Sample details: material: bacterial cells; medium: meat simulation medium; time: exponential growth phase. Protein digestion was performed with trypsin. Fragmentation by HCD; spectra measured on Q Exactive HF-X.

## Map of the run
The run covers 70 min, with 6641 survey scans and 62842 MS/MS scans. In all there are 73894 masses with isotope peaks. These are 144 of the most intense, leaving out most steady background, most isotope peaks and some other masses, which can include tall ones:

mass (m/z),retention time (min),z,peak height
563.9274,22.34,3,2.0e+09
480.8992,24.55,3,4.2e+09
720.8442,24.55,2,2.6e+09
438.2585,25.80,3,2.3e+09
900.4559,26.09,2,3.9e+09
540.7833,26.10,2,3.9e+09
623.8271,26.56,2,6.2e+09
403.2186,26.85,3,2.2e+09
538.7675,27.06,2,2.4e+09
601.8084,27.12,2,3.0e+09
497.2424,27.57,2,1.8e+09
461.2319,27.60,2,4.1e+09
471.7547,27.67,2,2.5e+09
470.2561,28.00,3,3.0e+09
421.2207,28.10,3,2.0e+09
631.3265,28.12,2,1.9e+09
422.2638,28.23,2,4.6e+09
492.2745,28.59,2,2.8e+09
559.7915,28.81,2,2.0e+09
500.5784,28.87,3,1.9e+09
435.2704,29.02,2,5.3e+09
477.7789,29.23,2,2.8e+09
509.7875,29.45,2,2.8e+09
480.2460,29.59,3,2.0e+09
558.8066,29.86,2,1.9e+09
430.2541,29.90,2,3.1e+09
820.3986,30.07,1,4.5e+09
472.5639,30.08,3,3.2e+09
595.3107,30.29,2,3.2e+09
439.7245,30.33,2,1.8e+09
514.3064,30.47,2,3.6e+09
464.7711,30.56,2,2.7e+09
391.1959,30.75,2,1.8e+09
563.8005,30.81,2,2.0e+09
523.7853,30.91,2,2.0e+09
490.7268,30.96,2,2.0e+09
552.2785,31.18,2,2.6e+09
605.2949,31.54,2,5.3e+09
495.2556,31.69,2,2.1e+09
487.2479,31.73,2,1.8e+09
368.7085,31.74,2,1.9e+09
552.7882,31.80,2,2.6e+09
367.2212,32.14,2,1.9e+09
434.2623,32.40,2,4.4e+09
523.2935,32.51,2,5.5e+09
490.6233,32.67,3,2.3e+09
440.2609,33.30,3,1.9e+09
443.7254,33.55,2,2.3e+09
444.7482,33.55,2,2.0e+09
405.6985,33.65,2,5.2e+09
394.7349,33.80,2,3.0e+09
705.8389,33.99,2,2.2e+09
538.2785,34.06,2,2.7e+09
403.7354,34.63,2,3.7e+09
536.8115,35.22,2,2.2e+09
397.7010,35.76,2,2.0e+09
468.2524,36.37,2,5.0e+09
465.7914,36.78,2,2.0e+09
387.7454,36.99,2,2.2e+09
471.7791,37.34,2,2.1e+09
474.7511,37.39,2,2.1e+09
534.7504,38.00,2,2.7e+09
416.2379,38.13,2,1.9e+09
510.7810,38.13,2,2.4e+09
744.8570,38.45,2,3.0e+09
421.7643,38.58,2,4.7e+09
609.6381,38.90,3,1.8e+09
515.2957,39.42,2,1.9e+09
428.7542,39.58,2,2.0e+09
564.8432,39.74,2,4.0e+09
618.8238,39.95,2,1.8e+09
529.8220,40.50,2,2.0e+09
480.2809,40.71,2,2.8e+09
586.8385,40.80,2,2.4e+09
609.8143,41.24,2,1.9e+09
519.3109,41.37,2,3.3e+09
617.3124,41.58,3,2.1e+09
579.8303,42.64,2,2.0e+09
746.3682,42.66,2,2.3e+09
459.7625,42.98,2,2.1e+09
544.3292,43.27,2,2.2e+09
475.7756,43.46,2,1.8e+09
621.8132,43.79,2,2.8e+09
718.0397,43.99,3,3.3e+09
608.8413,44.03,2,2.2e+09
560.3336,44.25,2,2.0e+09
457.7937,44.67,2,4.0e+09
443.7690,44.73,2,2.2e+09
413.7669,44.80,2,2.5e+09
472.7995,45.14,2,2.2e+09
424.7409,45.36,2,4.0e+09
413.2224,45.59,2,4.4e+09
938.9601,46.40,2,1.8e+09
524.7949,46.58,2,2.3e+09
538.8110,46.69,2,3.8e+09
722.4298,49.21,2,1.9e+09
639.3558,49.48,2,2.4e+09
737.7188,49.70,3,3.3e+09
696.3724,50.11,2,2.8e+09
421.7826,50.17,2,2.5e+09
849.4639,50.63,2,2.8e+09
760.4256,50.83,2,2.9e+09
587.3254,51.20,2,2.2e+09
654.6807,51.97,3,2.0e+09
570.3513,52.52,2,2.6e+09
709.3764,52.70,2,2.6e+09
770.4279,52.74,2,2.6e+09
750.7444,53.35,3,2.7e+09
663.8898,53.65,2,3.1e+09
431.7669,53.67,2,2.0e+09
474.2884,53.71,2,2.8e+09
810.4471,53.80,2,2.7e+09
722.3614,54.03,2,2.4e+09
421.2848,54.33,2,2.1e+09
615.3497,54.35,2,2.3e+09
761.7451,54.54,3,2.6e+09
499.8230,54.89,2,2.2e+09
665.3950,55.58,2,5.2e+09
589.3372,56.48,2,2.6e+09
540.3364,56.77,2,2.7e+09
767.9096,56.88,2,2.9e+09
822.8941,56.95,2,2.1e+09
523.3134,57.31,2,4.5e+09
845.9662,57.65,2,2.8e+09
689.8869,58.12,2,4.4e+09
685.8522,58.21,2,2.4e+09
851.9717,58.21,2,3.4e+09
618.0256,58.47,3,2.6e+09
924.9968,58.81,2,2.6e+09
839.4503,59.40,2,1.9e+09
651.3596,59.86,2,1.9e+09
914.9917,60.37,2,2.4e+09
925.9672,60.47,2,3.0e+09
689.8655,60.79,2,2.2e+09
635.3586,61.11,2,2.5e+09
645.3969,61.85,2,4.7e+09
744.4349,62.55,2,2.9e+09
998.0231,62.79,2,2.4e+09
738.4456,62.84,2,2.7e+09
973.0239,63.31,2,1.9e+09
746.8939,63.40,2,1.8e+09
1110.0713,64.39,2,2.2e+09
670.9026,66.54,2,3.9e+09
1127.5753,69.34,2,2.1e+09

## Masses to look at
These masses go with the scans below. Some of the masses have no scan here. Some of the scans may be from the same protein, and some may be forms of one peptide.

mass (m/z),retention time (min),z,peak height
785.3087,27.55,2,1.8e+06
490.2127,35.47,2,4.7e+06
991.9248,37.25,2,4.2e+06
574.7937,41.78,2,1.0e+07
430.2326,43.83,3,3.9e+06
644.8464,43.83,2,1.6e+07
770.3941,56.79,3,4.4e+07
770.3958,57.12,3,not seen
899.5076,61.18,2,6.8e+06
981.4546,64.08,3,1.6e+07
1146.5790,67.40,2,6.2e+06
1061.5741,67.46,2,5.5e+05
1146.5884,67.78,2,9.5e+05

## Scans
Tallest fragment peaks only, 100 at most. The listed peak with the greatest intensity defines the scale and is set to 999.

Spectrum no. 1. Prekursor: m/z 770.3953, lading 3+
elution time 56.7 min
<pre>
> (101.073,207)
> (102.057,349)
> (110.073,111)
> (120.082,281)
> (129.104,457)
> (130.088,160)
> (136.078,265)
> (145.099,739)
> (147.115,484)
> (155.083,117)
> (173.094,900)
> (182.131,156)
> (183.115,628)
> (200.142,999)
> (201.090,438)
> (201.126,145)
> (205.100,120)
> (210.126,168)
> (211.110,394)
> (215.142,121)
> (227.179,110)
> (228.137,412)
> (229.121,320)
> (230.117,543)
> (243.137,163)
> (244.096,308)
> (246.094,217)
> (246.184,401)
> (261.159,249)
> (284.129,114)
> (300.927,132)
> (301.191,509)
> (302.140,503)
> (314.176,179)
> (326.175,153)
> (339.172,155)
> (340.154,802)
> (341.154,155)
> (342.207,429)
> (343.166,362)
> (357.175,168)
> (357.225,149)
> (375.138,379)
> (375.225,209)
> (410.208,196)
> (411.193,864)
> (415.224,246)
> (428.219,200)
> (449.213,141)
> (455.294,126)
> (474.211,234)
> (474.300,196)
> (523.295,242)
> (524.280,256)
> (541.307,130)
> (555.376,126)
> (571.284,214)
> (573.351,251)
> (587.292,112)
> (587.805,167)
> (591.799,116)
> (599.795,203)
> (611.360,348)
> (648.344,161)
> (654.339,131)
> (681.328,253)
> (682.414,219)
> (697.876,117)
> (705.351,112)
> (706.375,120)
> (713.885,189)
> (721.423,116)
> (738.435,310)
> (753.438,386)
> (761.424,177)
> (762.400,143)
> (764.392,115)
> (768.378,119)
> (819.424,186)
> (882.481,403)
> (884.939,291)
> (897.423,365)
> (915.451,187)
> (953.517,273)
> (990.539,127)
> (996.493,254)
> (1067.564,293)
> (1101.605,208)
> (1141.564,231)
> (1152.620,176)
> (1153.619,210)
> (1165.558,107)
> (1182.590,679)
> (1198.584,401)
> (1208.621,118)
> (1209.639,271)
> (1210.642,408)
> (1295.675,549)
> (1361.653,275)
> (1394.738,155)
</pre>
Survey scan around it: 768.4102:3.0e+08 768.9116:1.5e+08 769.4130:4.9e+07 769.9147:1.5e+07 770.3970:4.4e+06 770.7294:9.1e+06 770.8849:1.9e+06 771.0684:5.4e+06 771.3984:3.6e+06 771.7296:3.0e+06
Identified fragments: 147.12 = y1 | 246.18 = y2 | 375.23 = y3 | 474.30 = y4 | 611.36 = y5 | 753.44 = y7 | 882.48 = y8 | 953.52 = y9 | 1067.56 = y10 | 1182.59 = y11 | 591.80 = y11 2+ | 1295.68 = y12 | 648.34 = y12 2+ | 1394.74 = y13 | 697.88 = y13 2+ | 762.40 = y14 2+ | 819.42 = y15 2+ | 884.94 = y16 2+ | 228.14 = b2 | 428.22 = b4 | 541.31 = b5 | 129.10 = y1-H2O | 130.09 = y1-NH3 | 1165.56 = y11-NH3 | 210.13 = b2-H2O | 211.11 = b2-NH3 | 339.17 = b3-H2O | 340.15 = b3-NH3 | 410.21 = b4-H2O | 411.19 = b4-NH3 | 523.30 = b5-H2O | 524.28 = b5-NH3 | 654.34 = b6-H2O | 768.38 = b7-H2O | 897.42 = b8-H2O | 996.49 = b9-H2O | 101.07 = a1 | 200.14 = a2 | 764.39 = p-H2O 3+ | 173.09 = int(EA-CO) | 201.09 = int(EA) | 201.13 = int(VE-CO) | 229.12 = int(VE) | 244.10 = int(NE) | 246.09 = int(MN) | 314.18 = int(EAI) | 342.21 = int(EVI) | 343.17 = int(NEV) | 375.14 = int(MNE) | 474.21 = int(MNEV) | 102.06 = immonium E | 110.07 = immonium H
Possible identities:
1. QVEAIMNEVIDNAEAAHVEVK, probability 0.99
Source protein: Ribosomal silencing factor RsfS (rsfS, A0AAW9KDD1)

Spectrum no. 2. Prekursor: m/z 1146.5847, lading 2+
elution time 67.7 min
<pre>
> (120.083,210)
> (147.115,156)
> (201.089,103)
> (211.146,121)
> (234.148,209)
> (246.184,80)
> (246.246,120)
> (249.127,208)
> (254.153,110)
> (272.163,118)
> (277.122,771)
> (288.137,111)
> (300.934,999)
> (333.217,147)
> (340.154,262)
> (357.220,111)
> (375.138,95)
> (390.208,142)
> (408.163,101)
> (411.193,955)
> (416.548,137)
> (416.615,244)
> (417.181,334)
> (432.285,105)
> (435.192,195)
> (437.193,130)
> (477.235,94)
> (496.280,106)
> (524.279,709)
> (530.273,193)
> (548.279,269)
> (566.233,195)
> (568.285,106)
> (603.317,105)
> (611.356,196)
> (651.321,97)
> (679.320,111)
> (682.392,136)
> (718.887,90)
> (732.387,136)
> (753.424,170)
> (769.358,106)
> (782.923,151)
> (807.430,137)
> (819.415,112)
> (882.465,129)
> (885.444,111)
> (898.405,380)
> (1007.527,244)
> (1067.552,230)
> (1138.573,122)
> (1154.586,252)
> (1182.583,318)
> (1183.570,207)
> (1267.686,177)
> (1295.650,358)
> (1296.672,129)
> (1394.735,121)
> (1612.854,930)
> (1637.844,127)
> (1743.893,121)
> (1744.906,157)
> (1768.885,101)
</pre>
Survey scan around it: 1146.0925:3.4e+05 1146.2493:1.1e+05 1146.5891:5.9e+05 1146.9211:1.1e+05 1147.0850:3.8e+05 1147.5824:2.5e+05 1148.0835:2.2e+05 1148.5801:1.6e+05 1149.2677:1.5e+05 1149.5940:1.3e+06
Compared with scan 1, the neutral mass is about 17.01 Da lighter. Recurring here: that scan's y5, y7, y8, y10, y11, y12, y13 and y15 2+.
Identified fragments: 147.12 = y1 | 246.18 = y2 | 611.36 = y5 | 682.39 = y6 | 753.42 = y7 | 882.47 = y8 | 1067.55 = y10 | 1182.58 = y11 | 1295.65 = y12 | 1394.74 = y13 | 1637.84 = y15 | 819.42 = y15 2+ | 1768.89 = y16 | 340.15 = b3 | 411.19 = b4 | 524.28 = b5 | 769.36 = b7 | 898.41 = b8 | 357.22 = y3-H2O | 496.28 = a5 | 375.14 = int(MNE)
Possible identities:
1. (pyro)-QVEAIMNEVIDNAEAAHVEVK, probability 0.90
Source protein: Ribosomal silencing factor RsfS (rsfS, A0AAW9KDD1)

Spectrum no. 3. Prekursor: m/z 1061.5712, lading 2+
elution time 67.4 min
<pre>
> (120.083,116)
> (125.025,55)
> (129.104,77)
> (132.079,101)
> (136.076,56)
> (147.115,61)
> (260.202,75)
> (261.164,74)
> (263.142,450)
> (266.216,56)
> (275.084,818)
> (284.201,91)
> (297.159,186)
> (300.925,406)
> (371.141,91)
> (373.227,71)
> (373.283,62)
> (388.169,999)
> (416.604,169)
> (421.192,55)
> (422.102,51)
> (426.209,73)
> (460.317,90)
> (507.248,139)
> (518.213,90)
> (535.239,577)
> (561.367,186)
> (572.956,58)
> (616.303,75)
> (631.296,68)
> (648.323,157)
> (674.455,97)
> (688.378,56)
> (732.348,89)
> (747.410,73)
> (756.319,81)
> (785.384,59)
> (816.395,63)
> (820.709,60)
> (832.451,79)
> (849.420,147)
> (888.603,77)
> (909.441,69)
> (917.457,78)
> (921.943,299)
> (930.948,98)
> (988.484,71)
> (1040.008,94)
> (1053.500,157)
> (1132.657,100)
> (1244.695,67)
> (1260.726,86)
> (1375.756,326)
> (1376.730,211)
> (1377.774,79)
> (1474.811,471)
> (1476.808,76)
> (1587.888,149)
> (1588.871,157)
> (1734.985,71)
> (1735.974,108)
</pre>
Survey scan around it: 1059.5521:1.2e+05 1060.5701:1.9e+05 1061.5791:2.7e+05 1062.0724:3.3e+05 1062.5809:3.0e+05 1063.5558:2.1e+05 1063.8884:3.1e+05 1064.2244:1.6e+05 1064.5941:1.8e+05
Identified fragments: 147.12 = y1 | 260.20 = y2 | 373.28 = y3 | 460.32 = y4 | 561.37 = y5 | 674.46 = y6 | 888.60 = y8 | 1132.66 = y10 | 1260.73 = y11 | 1375.76 = y12 | 688.38 = y12 2+ | 1474.81 = y13 | 1587.89 = y14 | 1734.99 = y15 | 275.08 = b2 | 388.17 = b3 | 535.24 = b4 | 648.32 = b5 | 129.10 = y1-H2O | 371.14 = b3-NH3 | 518.21 = b4-NH3 | 631.30 = b5-NH3 | 507.25 = a4 | 261.16 = int(LF) | 421.19 = int(C(cam)LF) | 120.08 = immonium F | 1735.97 = y15 isotope
Possible identities:
1. NC(cam)LFIVDQEDTLLTSIIK, probability 0.99
Source protein: GNAT family N-acetyltransferase (RAK27_13185, A0AAW9K1J9)

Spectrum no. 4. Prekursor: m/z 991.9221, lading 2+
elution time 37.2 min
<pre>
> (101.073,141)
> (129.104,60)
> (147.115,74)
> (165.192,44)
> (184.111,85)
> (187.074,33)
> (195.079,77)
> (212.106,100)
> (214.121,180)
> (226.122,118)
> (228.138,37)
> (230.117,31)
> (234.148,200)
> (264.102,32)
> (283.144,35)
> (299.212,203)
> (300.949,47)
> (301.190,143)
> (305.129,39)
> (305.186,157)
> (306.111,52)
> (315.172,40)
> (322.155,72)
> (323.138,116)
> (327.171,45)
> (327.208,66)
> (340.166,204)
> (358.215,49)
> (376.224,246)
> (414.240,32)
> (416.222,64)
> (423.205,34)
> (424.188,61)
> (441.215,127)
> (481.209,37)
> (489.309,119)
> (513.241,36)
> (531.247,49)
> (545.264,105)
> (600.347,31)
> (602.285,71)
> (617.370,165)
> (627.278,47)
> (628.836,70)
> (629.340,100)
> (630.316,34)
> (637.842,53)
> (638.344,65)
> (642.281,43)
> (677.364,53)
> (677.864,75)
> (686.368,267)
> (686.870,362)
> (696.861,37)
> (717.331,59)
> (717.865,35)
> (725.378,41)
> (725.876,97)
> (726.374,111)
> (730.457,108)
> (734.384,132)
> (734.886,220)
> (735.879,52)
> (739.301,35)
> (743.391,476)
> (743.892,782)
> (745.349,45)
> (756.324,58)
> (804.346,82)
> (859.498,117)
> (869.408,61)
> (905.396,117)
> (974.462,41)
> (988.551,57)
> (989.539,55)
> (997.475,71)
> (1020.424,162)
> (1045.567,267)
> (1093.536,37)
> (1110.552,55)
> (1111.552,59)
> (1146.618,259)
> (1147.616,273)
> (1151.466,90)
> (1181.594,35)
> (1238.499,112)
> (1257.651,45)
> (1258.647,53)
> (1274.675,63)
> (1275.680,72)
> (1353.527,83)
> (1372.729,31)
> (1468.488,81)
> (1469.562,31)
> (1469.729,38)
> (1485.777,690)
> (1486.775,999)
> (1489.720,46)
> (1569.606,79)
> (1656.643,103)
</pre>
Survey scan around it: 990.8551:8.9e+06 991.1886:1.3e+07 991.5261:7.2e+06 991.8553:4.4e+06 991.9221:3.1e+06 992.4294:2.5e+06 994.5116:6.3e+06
Identified fragments: 147.12 = y1 | 301.19 = y3 | 416.22 = y4 | 531.25 = y5 | 602.29 = y6 | 804.35 = y8 | 905.40 = y9 | 1020.42 = y10 | 1151.47 = y11 | 1238.50 = y12 | 1353.53 = y13 | 1569.61 = y15 | 1656.64 = y16 | 214.12 = b3 | 327.21 = b4 | 414.24 = b5 | 630.32 = b7 | 745.35 = b8 | 513.24 = y5-H2O | 129.10 = a2 | 299.21 = a4
Possible identities:
1. VGGLSTDDSMDTSDADDGPK, probability 0.90
Source protein: PTS transporter subunit EIIC (RAK27_12905, A0AAW9K488)

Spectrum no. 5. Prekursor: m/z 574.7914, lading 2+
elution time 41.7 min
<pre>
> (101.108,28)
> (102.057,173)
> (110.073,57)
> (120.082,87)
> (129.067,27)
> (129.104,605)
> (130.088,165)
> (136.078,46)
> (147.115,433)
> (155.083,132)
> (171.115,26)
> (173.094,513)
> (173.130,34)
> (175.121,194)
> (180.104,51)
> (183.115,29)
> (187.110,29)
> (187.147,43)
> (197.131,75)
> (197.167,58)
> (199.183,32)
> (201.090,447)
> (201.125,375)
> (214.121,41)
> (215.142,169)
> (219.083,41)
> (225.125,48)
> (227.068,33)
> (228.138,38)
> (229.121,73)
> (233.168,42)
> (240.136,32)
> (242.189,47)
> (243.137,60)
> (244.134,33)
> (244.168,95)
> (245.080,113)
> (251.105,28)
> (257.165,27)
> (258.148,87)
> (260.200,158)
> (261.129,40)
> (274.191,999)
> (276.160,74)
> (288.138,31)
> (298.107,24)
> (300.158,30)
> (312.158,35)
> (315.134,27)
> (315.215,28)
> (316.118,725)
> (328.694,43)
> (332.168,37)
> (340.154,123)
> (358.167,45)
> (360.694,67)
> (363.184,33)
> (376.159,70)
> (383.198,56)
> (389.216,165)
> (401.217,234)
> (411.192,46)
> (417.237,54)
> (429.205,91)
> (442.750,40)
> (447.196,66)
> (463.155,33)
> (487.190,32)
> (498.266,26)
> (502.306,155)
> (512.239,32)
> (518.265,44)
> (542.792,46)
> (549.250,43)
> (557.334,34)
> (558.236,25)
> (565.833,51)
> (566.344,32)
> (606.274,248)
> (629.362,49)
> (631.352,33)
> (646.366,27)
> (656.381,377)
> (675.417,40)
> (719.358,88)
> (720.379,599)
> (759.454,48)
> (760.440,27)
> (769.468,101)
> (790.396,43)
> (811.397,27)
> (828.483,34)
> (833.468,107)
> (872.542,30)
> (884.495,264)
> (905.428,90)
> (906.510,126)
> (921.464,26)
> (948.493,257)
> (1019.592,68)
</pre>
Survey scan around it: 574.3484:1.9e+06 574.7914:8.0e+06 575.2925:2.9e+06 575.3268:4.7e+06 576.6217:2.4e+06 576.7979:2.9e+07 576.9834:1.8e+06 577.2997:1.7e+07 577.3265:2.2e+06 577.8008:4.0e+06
Identified fragments: 175.12 = y1 | 274.19 = y2 | 389.22 = y3 | 502.31 = y4 | 720.38 = y6 | 360.69 = y6 2+ | 833.47 = y7 | 417.24 = y7 2+ | 948.49 = y8 | 201.09 = b2 | 316.12 = b3 | 429.21 = b4 | 257.17 = y2-NH3 | 656.38 = y6-CH4SO | 328.69 = y6-CH4SO 2+ | 769.47 = y7-CH4SO | 884.50 = y8-CH4SO | 298.11 = b3-H2O | 411.19 = b4-H2O | 512.24 = b5-CH4SO | 811.40 = b8-CH4SO | 173.09 = a2 | 542.79 = p-CH4SO 2+ | 300.16 = int(ALD) | 332.17 = int(IM(ox)A) | 376.16 = int(DIM(ox)) | 447.20 = int(DIM(ox)A) | 102.06 = immonium E
Possible identities:
1. AEDIM(ox)ALDVR, probability 0.99
Source protein: Ribosomal silencing factor RsfS (rsfS, A0AAW9KDD1)
Further peaks fit a co-eluting peptide: EIDALGGEMGR (2+), giving 243.14 = b2 | 358.17 = b3 | 363.18 = y3 | 549.25 = y5 | 606.27 = y6 | 719.36 = y7 | 790.40 = y8 | 905.43 = y9

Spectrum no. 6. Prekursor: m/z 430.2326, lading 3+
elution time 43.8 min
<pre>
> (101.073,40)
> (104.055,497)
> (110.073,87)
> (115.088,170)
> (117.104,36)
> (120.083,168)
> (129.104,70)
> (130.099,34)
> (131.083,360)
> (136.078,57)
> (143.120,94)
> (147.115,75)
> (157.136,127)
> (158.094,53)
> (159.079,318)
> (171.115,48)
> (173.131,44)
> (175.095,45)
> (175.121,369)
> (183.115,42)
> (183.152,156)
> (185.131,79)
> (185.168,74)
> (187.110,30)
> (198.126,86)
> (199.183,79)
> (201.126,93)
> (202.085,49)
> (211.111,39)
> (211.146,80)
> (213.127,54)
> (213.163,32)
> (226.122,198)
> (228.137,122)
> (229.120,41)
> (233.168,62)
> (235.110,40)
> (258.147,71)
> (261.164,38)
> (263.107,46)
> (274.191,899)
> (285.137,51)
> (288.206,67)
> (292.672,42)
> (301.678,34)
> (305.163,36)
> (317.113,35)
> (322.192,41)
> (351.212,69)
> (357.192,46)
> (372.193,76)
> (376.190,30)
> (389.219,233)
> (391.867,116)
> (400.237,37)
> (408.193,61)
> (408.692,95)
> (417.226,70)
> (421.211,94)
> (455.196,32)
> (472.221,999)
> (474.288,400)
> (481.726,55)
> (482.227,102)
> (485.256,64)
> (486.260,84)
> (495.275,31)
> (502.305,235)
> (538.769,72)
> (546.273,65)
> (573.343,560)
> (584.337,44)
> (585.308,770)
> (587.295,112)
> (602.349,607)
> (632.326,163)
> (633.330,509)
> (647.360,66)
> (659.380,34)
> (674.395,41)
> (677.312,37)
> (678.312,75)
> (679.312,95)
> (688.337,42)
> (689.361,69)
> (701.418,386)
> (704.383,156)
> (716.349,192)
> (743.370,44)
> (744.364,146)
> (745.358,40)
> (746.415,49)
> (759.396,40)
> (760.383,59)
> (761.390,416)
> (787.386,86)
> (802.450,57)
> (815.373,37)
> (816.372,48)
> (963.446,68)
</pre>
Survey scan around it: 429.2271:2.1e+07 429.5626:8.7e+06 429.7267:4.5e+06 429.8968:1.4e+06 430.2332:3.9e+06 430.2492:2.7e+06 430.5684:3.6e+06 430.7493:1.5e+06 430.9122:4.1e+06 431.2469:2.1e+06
Compared with scan 5, this peptide measures about 140.11 Da heavier. The peaks in common include scan 5's y1, y2, y3 and y4.
Identified fragments: 175.12 = y1 | 274.19 = y2 | 389.22 = y3 | 502.31 = y4 | 573.34 = y5 | 704.38 = y6 | 357.19 = b3 | 472.22 = b4 | 585.31 = b5 | 716.35 = b6 | 787.39 = b7 | 158.09 = y1-NH3 | 372.19 = y3-NH3 | 400.24 = y7-H2O 2+ | 455.20 = b4-NH3 | 759.40 = a7 | 104.06 = immonium M
Possible identities:
1. RAEDIMALDVR, probability 0.99
Source protein: Ribosomal silencing factor RsfS (rsfS, A0AAW9KDD1)

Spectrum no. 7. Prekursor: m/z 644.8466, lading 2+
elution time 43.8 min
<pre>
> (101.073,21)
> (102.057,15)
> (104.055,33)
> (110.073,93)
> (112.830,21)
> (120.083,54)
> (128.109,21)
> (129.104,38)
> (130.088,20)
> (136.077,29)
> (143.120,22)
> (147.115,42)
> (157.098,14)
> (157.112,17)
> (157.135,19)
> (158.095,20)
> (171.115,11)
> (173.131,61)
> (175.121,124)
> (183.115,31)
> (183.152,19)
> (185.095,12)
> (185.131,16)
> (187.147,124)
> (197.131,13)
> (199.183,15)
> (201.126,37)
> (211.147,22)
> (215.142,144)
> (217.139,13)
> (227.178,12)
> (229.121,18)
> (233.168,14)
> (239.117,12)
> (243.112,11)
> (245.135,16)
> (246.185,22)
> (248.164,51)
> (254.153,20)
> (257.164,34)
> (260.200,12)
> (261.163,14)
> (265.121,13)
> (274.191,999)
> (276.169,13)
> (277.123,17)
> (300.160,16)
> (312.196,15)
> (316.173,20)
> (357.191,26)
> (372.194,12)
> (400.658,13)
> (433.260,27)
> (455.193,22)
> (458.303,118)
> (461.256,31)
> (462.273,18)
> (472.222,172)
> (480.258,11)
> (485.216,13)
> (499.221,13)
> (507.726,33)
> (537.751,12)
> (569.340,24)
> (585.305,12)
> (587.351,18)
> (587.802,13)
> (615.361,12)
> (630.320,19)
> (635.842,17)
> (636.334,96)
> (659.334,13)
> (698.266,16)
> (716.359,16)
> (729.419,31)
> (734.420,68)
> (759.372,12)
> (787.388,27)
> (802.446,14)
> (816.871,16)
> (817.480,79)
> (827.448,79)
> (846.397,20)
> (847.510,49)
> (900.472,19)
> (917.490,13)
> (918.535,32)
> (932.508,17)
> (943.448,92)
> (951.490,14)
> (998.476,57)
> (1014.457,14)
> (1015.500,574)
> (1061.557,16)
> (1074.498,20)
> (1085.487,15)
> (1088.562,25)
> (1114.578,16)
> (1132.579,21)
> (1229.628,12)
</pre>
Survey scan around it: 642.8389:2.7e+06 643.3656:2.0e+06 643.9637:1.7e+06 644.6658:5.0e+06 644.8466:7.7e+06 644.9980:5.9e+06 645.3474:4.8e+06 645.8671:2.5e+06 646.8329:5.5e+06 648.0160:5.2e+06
The same neutral mass as scan 6, in a different charge state and at about the same time. Recurring here: that scan's b3, b4, b5, b7, y1 and y2.
Identified fragments: 175.12 = y1 | 274.19 = y2 | 1132.58 = y10 | 357.19 = b3 | 472.22 = b4 | 585.31 = b5 | 787.39 = b7 | 900.47 = b8 | 1015.50 = b9 | 1114.58 = b10 | 157.11 = y1-H2O | 158.10 = y1-NH3 | 257.16 = y2-NH3 | 372.19 = y3-NH3 | 455.19 = b4-NH3 | 998.48 = b9-NH3 | 635.84 = p-H2O 2+ | 636.33 = p-NH3 2+ | 157.14 = int(AL-CO) | 185.13 = int(AL) | 201.13 = int(DI-CO) | 217.14 = int(IM-CO) | 229.12 = int(DI) | 245.14 = int(IM) | 300.16 = int(ALD) | 316.17 = int(IMA) | 102.06 = immonium E | 104.06 = immonium M
Possible identities:
1. RAEDIMALDVR, probability 0.99
Source protein: Ribosomal silencing factor RsfS (rsfS, A0AAW9KDD1)

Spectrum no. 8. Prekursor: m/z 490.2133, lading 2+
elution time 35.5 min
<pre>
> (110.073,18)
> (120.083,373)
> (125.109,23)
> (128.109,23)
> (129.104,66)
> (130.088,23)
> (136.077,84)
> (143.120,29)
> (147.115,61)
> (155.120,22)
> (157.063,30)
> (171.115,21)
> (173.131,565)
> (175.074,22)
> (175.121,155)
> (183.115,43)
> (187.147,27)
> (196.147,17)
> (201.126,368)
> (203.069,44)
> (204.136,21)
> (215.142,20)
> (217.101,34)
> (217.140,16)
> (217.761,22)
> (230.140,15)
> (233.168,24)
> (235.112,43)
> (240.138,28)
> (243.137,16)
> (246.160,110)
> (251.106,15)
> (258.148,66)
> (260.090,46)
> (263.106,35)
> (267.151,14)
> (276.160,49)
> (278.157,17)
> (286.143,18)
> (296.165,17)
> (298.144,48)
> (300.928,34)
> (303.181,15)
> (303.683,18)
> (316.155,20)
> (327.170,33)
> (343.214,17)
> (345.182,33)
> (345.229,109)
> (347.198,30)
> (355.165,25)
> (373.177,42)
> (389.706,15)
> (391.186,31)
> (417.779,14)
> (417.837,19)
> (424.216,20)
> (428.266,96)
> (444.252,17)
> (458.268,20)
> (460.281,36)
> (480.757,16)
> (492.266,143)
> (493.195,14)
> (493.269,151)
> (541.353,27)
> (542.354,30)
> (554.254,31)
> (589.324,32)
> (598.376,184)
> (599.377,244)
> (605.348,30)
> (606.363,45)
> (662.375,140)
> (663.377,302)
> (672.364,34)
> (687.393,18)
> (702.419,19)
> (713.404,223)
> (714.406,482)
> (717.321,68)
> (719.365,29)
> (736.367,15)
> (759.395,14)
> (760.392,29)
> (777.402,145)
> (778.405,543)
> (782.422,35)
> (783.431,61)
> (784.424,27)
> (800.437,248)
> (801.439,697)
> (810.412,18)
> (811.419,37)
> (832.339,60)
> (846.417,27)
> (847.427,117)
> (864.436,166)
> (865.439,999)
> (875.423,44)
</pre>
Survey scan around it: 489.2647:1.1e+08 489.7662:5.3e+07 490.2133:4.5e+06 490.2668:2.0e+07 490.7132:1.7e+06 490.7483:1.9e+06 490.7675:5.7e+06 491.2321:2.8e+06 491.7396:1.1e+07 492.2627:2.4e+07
Identified fragments: 147.12 = y1 | 276.16 = y2 | 391.19 = y3 | 554.25 = y4 | 717.32 = y5 | 263.11 = b2 | 129.10 = y1-H2O | 130.09 = y1-NH3 | 258.15 = y2-H2O | 373.18 = y3-H2O | 235.11 = a2 | 120.08 = immonium F | 136.08 = immonium Y
Possible identities:
1. FDYYDEK, probability 0.90
Source protein: GNAT family N-acetyltransferase (RAK27_13185, A0AAW9K1J9)
Further peaks fit a co-eluting peptide: ISDGLM(ox)VAR (2+), giving 175.12 = y1 | 201.13 = b2 | 246.16 = y2 | 316.16 = b3 | 345.23 = y3 | 492.27 = y4 | 605.35 = y5 | 662.38 = y6 | 777.40 = y7 | 864.44 = y8

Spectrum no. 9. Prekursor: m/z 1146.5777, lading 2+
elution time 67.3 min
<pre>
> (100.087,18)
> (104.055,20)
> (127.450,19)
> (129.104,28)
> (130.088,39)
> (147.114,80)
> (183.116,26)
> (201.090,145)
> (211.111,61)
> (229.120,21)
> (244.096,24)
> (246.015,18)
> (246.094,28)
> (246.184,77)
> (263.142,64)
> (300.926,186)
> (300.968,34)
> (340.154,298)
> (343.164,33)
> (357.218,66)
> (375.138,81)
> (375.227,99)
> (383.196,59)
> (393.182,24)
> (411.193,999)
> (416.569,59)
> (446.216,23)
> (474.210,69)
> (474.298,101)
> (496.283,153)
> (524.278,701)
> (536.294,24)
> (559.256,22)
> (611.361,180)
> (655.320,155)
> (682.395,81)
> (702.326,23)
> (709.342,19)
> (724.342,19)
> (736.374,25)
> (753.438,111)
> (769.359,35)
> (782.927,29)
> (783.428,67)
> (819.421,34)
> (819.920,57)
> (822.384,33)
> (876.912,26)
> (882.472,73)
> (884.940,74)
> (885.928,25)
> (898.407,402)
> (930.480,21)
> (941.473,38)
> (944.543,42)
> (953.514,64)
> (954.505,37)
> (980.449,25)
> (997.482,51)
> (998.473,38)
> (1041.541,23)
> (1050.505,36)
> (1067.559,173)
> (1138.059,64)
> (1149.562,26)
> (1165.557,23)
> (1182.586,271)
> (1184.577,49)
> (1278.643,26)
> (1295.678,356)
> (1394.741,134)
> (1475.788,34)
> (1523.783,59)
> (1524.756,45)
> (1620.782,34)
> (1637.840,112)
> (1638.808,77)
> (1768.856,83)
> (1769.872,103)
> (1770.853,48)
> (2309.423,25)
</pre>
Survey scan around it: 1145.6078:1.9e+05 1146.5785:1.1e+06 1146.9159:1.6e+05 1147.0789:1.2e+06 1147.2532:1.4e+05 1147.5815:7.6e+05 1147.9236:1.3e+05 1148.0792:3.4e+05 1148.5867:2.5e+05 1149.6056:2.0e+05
The same precursor as scan 2 and at about the same time. The peaks in common include that scan's y8, y10, y11, y12, y13, y15, y15 2+ and y16.
Identified fragments: 147.11 = y1 | 246.18 = y2 | 375.23 = y3 | 474.30 = y4 | 611.36 = y5 | 682.40 = y6 | 753.44 = y7 | 882.47 = y8 | 953.51 = y9 | 1067.56 = y10 | 1182.59 = y11 | 1295.68 = y12 | 1394.74 = y13 | 1523.78 = y14 | 1637.84 = y15 | 819.42 = y15 2+ | 1768.86 = y16 | 884.94 = y16 2+ | 941.47 = y17 2+ | 211.11 = b2 | 340.15 = b3 | 411.19 = b4 | 524.28 = b5 | 655.32 = b6 | 769.36 = b7 | 898.41 = b8 | 997.48 = b9 | 129.10 = y1-H2O | 130.09 = y1-NH3 | 357.22 = y3-H2O | 1165.56 = y11-NH3 | 1278.64 = y12-NH3 | 393.18 = b4-H2O | 980.45 = b9-NH3 | 183.12 = a2 | 383.20 = a4 | 496.28 = a5 | 1138.06 = p-NH3 2+ | 201.09 = int(EA) | 229.12 = int(VE) | 244.10 = int(NE) | 246.09 = int(MN) | 343.16 = int(NEV) | 375.14 = int(MNE) | 474.21 = int(MNEV) | 104.06 = immonium M | 819.92 = y15 2+ isotope | 1769.87 = y16 isotope
Possible identities:
1. (pyro)-QVEAIMNEVIDNAEAAHVEVK, probability 0.99
Source protein: Ribosomal silencing factor RsfS (rsfS, A0AAW9KDD1)

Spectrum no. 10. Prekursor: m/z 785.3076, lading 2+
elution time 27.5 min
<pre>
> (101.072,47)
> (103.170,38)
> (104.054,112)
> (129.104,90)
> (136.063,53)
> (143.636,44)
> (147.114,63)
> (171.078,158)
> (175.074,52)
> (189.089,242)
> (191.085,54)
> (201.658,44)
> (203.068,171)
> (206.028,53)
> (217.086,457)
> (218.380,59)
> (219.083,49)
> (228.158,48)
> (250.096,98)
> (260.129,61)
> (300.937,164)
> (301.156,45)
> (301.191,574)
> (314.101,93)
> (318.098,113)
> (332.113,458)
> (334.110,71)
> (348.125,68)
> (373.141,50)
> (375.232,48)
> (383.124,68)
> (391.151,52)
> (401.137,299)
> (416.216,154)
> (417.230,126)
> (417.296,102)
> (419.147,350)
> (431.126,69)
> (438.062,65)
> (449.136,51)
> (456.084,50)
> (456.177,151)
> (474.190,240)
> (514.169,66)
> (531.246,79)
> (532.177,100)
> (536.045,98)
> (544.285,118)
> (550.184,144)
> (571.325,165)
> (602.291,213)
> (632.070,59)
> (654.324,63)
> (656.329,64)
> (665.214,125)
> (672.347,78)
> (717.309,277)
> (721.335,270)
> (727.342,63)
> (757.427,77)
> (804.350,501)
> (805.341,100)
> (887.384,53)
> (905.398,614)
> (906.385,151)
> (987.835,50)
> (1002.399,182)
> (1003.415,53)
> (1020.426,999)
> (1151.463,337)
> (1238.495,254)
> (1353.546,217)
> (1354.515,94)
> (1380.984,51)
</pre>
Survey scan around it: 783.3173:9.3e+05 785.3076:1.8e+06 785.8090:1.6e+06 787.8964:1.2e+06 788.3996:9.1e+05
Compared with scan 4, the neutral mass is about 413.23 Da lighter. Shared peaks include scan 4's y5, y6, y8, y9, y10, y11, y12 and y13. Moved by the same mass: scan 4's b7 to 217.09 (b2 here), b8 to 332.11 (b3 here).
Identified fragments: 147.11 = y1 | 301.19 = y3 | 416.22 = y4 | 531.25 = y5 | 602.29 = y6 | 717.31 = y7 | 804.35 = y8 | 905.40 = y9 | 1020.43 = y10 | 1151.46 = y11 | 1238.50 = y12 | 1353.55 = y13 | 217.09 = b2 | 332.11 = b3 | 419.15 = b4 | 550.18 = b5 | 665.21 = b6 | 129.10 = y1-H2O | 887.38 = y9-H2O | 1002.40 = y10-H2O | 1003.42 = y10-NH3 | 314.10 = b3-H2O | 401.14 = b4-H2O | 532.18 = b5-H2O | 189.09 = a2 | 391.15 = a4 | 175.07 = int(DS-CO) | 191.09 = int(SM-CO) | 203.07 = int(DS) | 219.08 = int(SM) | 318.10 = int(DDS) | 334.11 = int(DSM) | 348.13 = int(MDT) | 449.14 = int(DDSM) | 104.05 = immonium M
Possible identities:
1. TDDSMDTSDADDGPK, probability 0.99
Source protein: PTS transporter subunit EIIC (RAK27_12905, A0AAW9K488)

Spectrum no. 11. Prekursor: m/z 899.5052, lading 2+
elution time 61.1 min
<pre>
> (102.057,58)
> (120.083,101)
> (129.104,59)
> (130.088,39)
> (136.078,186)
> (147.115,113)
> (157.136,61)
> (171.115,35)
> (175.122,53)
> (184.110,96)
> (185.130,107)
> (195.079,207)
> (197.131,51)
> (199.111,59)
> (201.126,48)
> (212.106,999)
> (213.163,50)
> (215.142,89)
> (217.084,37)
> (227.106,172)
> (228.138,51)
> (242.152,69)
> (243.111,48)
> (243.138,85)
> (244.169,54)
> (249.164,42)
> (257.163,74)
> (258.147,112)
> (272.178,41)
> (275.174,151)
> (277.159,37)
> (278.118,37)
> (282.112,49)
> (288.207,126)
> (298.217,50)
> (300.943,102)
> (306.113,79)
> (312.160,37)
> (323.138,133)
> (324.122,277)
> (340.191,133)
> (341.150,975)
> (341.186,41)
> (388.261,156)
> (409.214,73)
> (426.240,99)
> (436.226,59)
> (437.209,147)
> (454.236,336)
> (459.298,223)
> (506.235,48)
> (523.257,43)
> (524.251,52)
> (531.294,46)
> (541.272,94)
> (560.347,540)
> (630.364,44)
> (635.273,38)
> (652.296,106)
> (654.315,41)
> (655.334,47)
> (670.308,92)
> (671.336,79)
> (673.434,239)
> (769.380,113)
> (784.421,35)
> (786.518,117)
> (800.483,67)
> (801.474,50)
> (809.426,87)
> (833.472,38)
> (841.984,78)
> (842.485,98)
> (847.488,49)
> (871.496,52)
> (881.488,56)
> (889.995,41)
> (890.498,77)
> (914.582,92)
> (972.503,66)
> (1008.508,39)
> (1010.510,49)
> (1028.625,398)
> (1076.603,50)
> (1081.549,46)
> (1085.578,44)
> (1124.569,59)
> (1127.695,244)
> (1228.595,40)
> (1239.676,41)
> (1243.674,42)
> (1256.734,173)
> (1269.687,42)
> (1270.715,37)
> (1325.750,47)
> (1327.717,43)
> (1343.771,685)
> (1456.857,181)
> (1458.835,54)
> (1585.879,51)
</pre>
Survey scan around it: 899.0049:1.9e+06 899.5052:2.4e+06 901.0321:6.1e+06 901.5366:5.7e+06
Identified fragments: 147.12 = y1 | 275.17 = y2 | 388.26 = y3 | 459.30 = y4 | 560.35 = y5 | 673.43 = y6 | 786.52 = y7 | 914.58 = y8 | 1028.63 = y9 | 1127.70 = y10 | 1256.73 = y11 | 1343.77 = y12 | 1456.86 = y13 | 841.98 = y15 2+ | 212.11 = b2 | 341.15 = b3 | 454.24 = b4 | 541.27 = b5 | 670.31 = b6 | 769.38 = b7 | 1124.57 = b10 | 129.10 = y1-H2O | 130.09 = y1-NH3 | 257.16 = y2-H2O | 258.15 = y2-NH3 | 1325.75 = y12-H2O | 833.47 = y15-NH3 2+ | 195.08 = b2-NH3 | 323.14 = b3-H2O | 324.12 = b3-NH3 | 436.23 = b4-H2O | 437.21 = b4-NH3 | 523.26 = b5-H2O | 652.30 = b6-H2O | 184.11 = a2 | 426.24 = a4 | 890.00 = p-H2O 2+ | 890.50 = p-NH3 2+ | 157.14 = int(AL-CO) | 185.13 = int(AL) | 197.13 = int(IT-H2O) | 199.11 = int(PE-CO) | 201.13 = int(IS) | 215.14 = int(IT) | 217.08 = int(SE) | 227.11 = int(PE) | 242.15 = int(QL) | 243.11 = int(NQ) | 243.14 = int(EI) | 340.19 = int(PEI) | 655.33 = int(PEISEV) | 102.06 = immonium E | 842.49 = y15 2+ isotope
Possible identities:
1. NPEISEVNQLITALQK via the M+1 peak, probability 0.99
Source protein: GNAT family N-acetyltransferase (RAK27_13185, A0AAW9K1J9)

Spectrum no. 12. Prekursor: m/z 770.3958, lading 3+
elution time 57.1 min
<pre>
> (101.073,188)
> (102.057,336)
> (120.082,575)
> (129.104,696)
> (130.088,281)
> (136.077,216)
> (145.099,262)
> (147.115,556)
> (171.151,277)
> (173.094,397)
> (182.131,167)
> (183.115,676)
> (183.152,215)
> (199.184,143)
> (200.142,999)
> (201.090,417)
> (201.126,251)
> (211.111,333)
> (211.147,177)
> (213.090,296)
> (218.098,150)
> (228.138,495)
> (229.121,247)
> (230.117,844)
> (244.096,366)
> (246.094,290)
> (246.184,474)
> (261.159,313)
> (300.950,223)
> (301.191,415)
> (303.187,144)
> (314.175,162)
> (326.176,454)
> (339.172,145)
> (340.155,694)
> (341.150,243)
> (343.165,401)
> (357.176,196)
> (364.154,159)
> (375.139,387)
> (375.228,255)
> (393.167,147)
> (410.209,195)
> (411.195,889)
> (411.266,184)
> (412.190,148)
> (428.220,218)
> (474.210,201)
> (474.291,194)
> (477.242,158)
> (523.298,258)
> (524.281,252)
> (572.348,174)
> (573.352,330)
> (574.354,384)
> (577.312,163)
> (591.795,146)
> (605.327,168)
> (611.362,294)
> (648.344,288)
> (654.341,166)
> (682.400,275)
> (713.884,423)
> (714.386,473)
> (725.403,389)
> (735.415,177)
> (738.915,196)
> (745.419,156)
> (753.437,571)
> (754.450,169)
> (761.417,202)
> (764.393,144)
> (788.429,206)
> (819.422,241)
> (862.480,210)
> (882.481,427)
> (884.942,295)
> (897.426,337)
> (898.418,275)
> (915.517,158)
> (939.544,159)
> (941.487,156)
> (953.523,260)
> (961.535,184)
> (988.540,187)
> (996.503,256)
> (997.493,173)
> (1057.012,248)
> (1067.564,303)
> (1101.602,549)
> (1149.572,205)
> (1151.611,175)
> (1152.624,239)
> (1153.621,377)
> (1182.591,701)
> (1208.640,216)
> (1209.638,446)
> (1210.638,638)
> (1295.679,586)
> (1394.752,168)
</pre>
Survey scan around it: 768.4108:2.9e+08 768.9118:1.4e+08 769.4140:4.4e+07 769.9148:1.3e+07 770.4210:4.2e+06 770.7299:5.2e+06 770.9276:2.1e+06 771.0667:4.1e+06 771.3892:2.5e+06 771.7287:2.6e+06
Same precursor as scan 1 and at about the same time. Shared peaks include that scan's y10, y11, y11 2+, y12, y12 2+, y13, y15 2+ and y16 2+.
Identified fragments: 147.12 = y1 | 246.18 = y2 | 375.23 = y3 | 611.36 = y5 | 682.40 = y6 | 753.44 = y7 | 882.48 = y8 | 953.52 = y9 | 1067.56 = y10 | 1182.59 = y11 | 591.80 = y11 2+ | 1295.68 = y12 | 648.34 = y12 2+ | 1394.75 = y13 | 819.42 = y15 2+ | 884.94 = y16 2+ | 941.49 = y17 2+ | 228.14 = b2 | 428.22 = b4 | 129.10 = y1-H2O | 130.09 = y1-NH3 | 211.11 = b2-NH3 | 339.17 = b3-H2O | 340.16 = b3-NH3 | 410.21 = b4-H2O | 411.20 = b4-NH3 | 523.30 = b5-H2O | 524.28 = b5-NH3 | 654.34 = b6-H2O | 897.43 = b8-H2O | 898.42 = b8-NH3 | 996.50 = b9-H2O | 101.07 = a1 | 200.14 = a2 | 764.39 = p-H2O 3+ | 314.18 = int(EAI) | 343.17 = int(NEV) | 375.14 = int(MNE) | 474.21 = int(MNEV) | 102.06 = immonium E
Possible identities:
1. QVEAIMNEVIDNAEAAHVEVK, probability 0.99
Source protein: Ribosomal silencing factor RsfS (rsfS, A0AAW9KDD1)

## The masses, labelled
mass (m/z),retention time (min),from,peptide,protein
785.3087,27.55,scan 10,TDDSMDTSDADDGPK,PTS transporter subunit EIIC (A0AAW9K488)
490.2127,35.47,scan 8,FDYYDEK,GNAT family N-acetyltransferase (A0AAW9K1J9)
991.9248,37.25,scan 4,VGGLSTDDSMDTSDADDGPK,PTS transporter subunit EIIC (A0AAW9K488)
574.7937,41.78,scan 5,AEDIM(ox)ALDVR,rsfS
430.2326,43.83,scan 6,RAEDIMALDVR,rsfS
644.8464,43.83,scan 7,RAEDIMALDVR,rsfS
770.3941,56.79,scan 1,QVEAIMNEVIDNAEAAHVEVK,rsfS
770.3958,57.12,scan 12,QVEAIMNEVIDNAEAAHVEVK,rsfS
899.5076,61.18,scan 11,NPEISEVNQLITALQK via the M+1 peak,GNAT family N-acetyltransferase (A0AAW9K1J9)
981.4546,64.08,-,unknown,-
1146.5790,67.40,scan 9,(pyro)-QVEAIMNEVIDNAEAAHVEVK,rsfS
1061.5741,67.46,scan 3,NC(cam)LFIVDQEDTLLTSIIK,GNAT family N-acetyltransferase (A0AAW9K1J9)
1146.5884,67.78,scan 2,(pyro)-QVEAIMNEVIDNAEAAHVEVK,rsfS

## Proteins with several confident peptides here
- Scans 1, 2, 5, 6, 7, 9 and 12: 3 peptides of Ribosomal silencing factor RsfS (rsfS, A0AAW9KDD1). These scans cover residues 20-30 and 49-69 of its 119 residues.
- Scans 3, 8 and 11: 3 peptides of GNAT family N-acetyltransferase (RAK27_13185, A0AAW9K1J9). These scans cover residues 23-38, 114-131 and 283-289 of its 300 residues.
- Scans 4 and 10: 2 peptides of PTS transporter subunit EIIC (RAK27_12905, A0AAW9K488). These scans cover residues 80-99 of its 474 residues.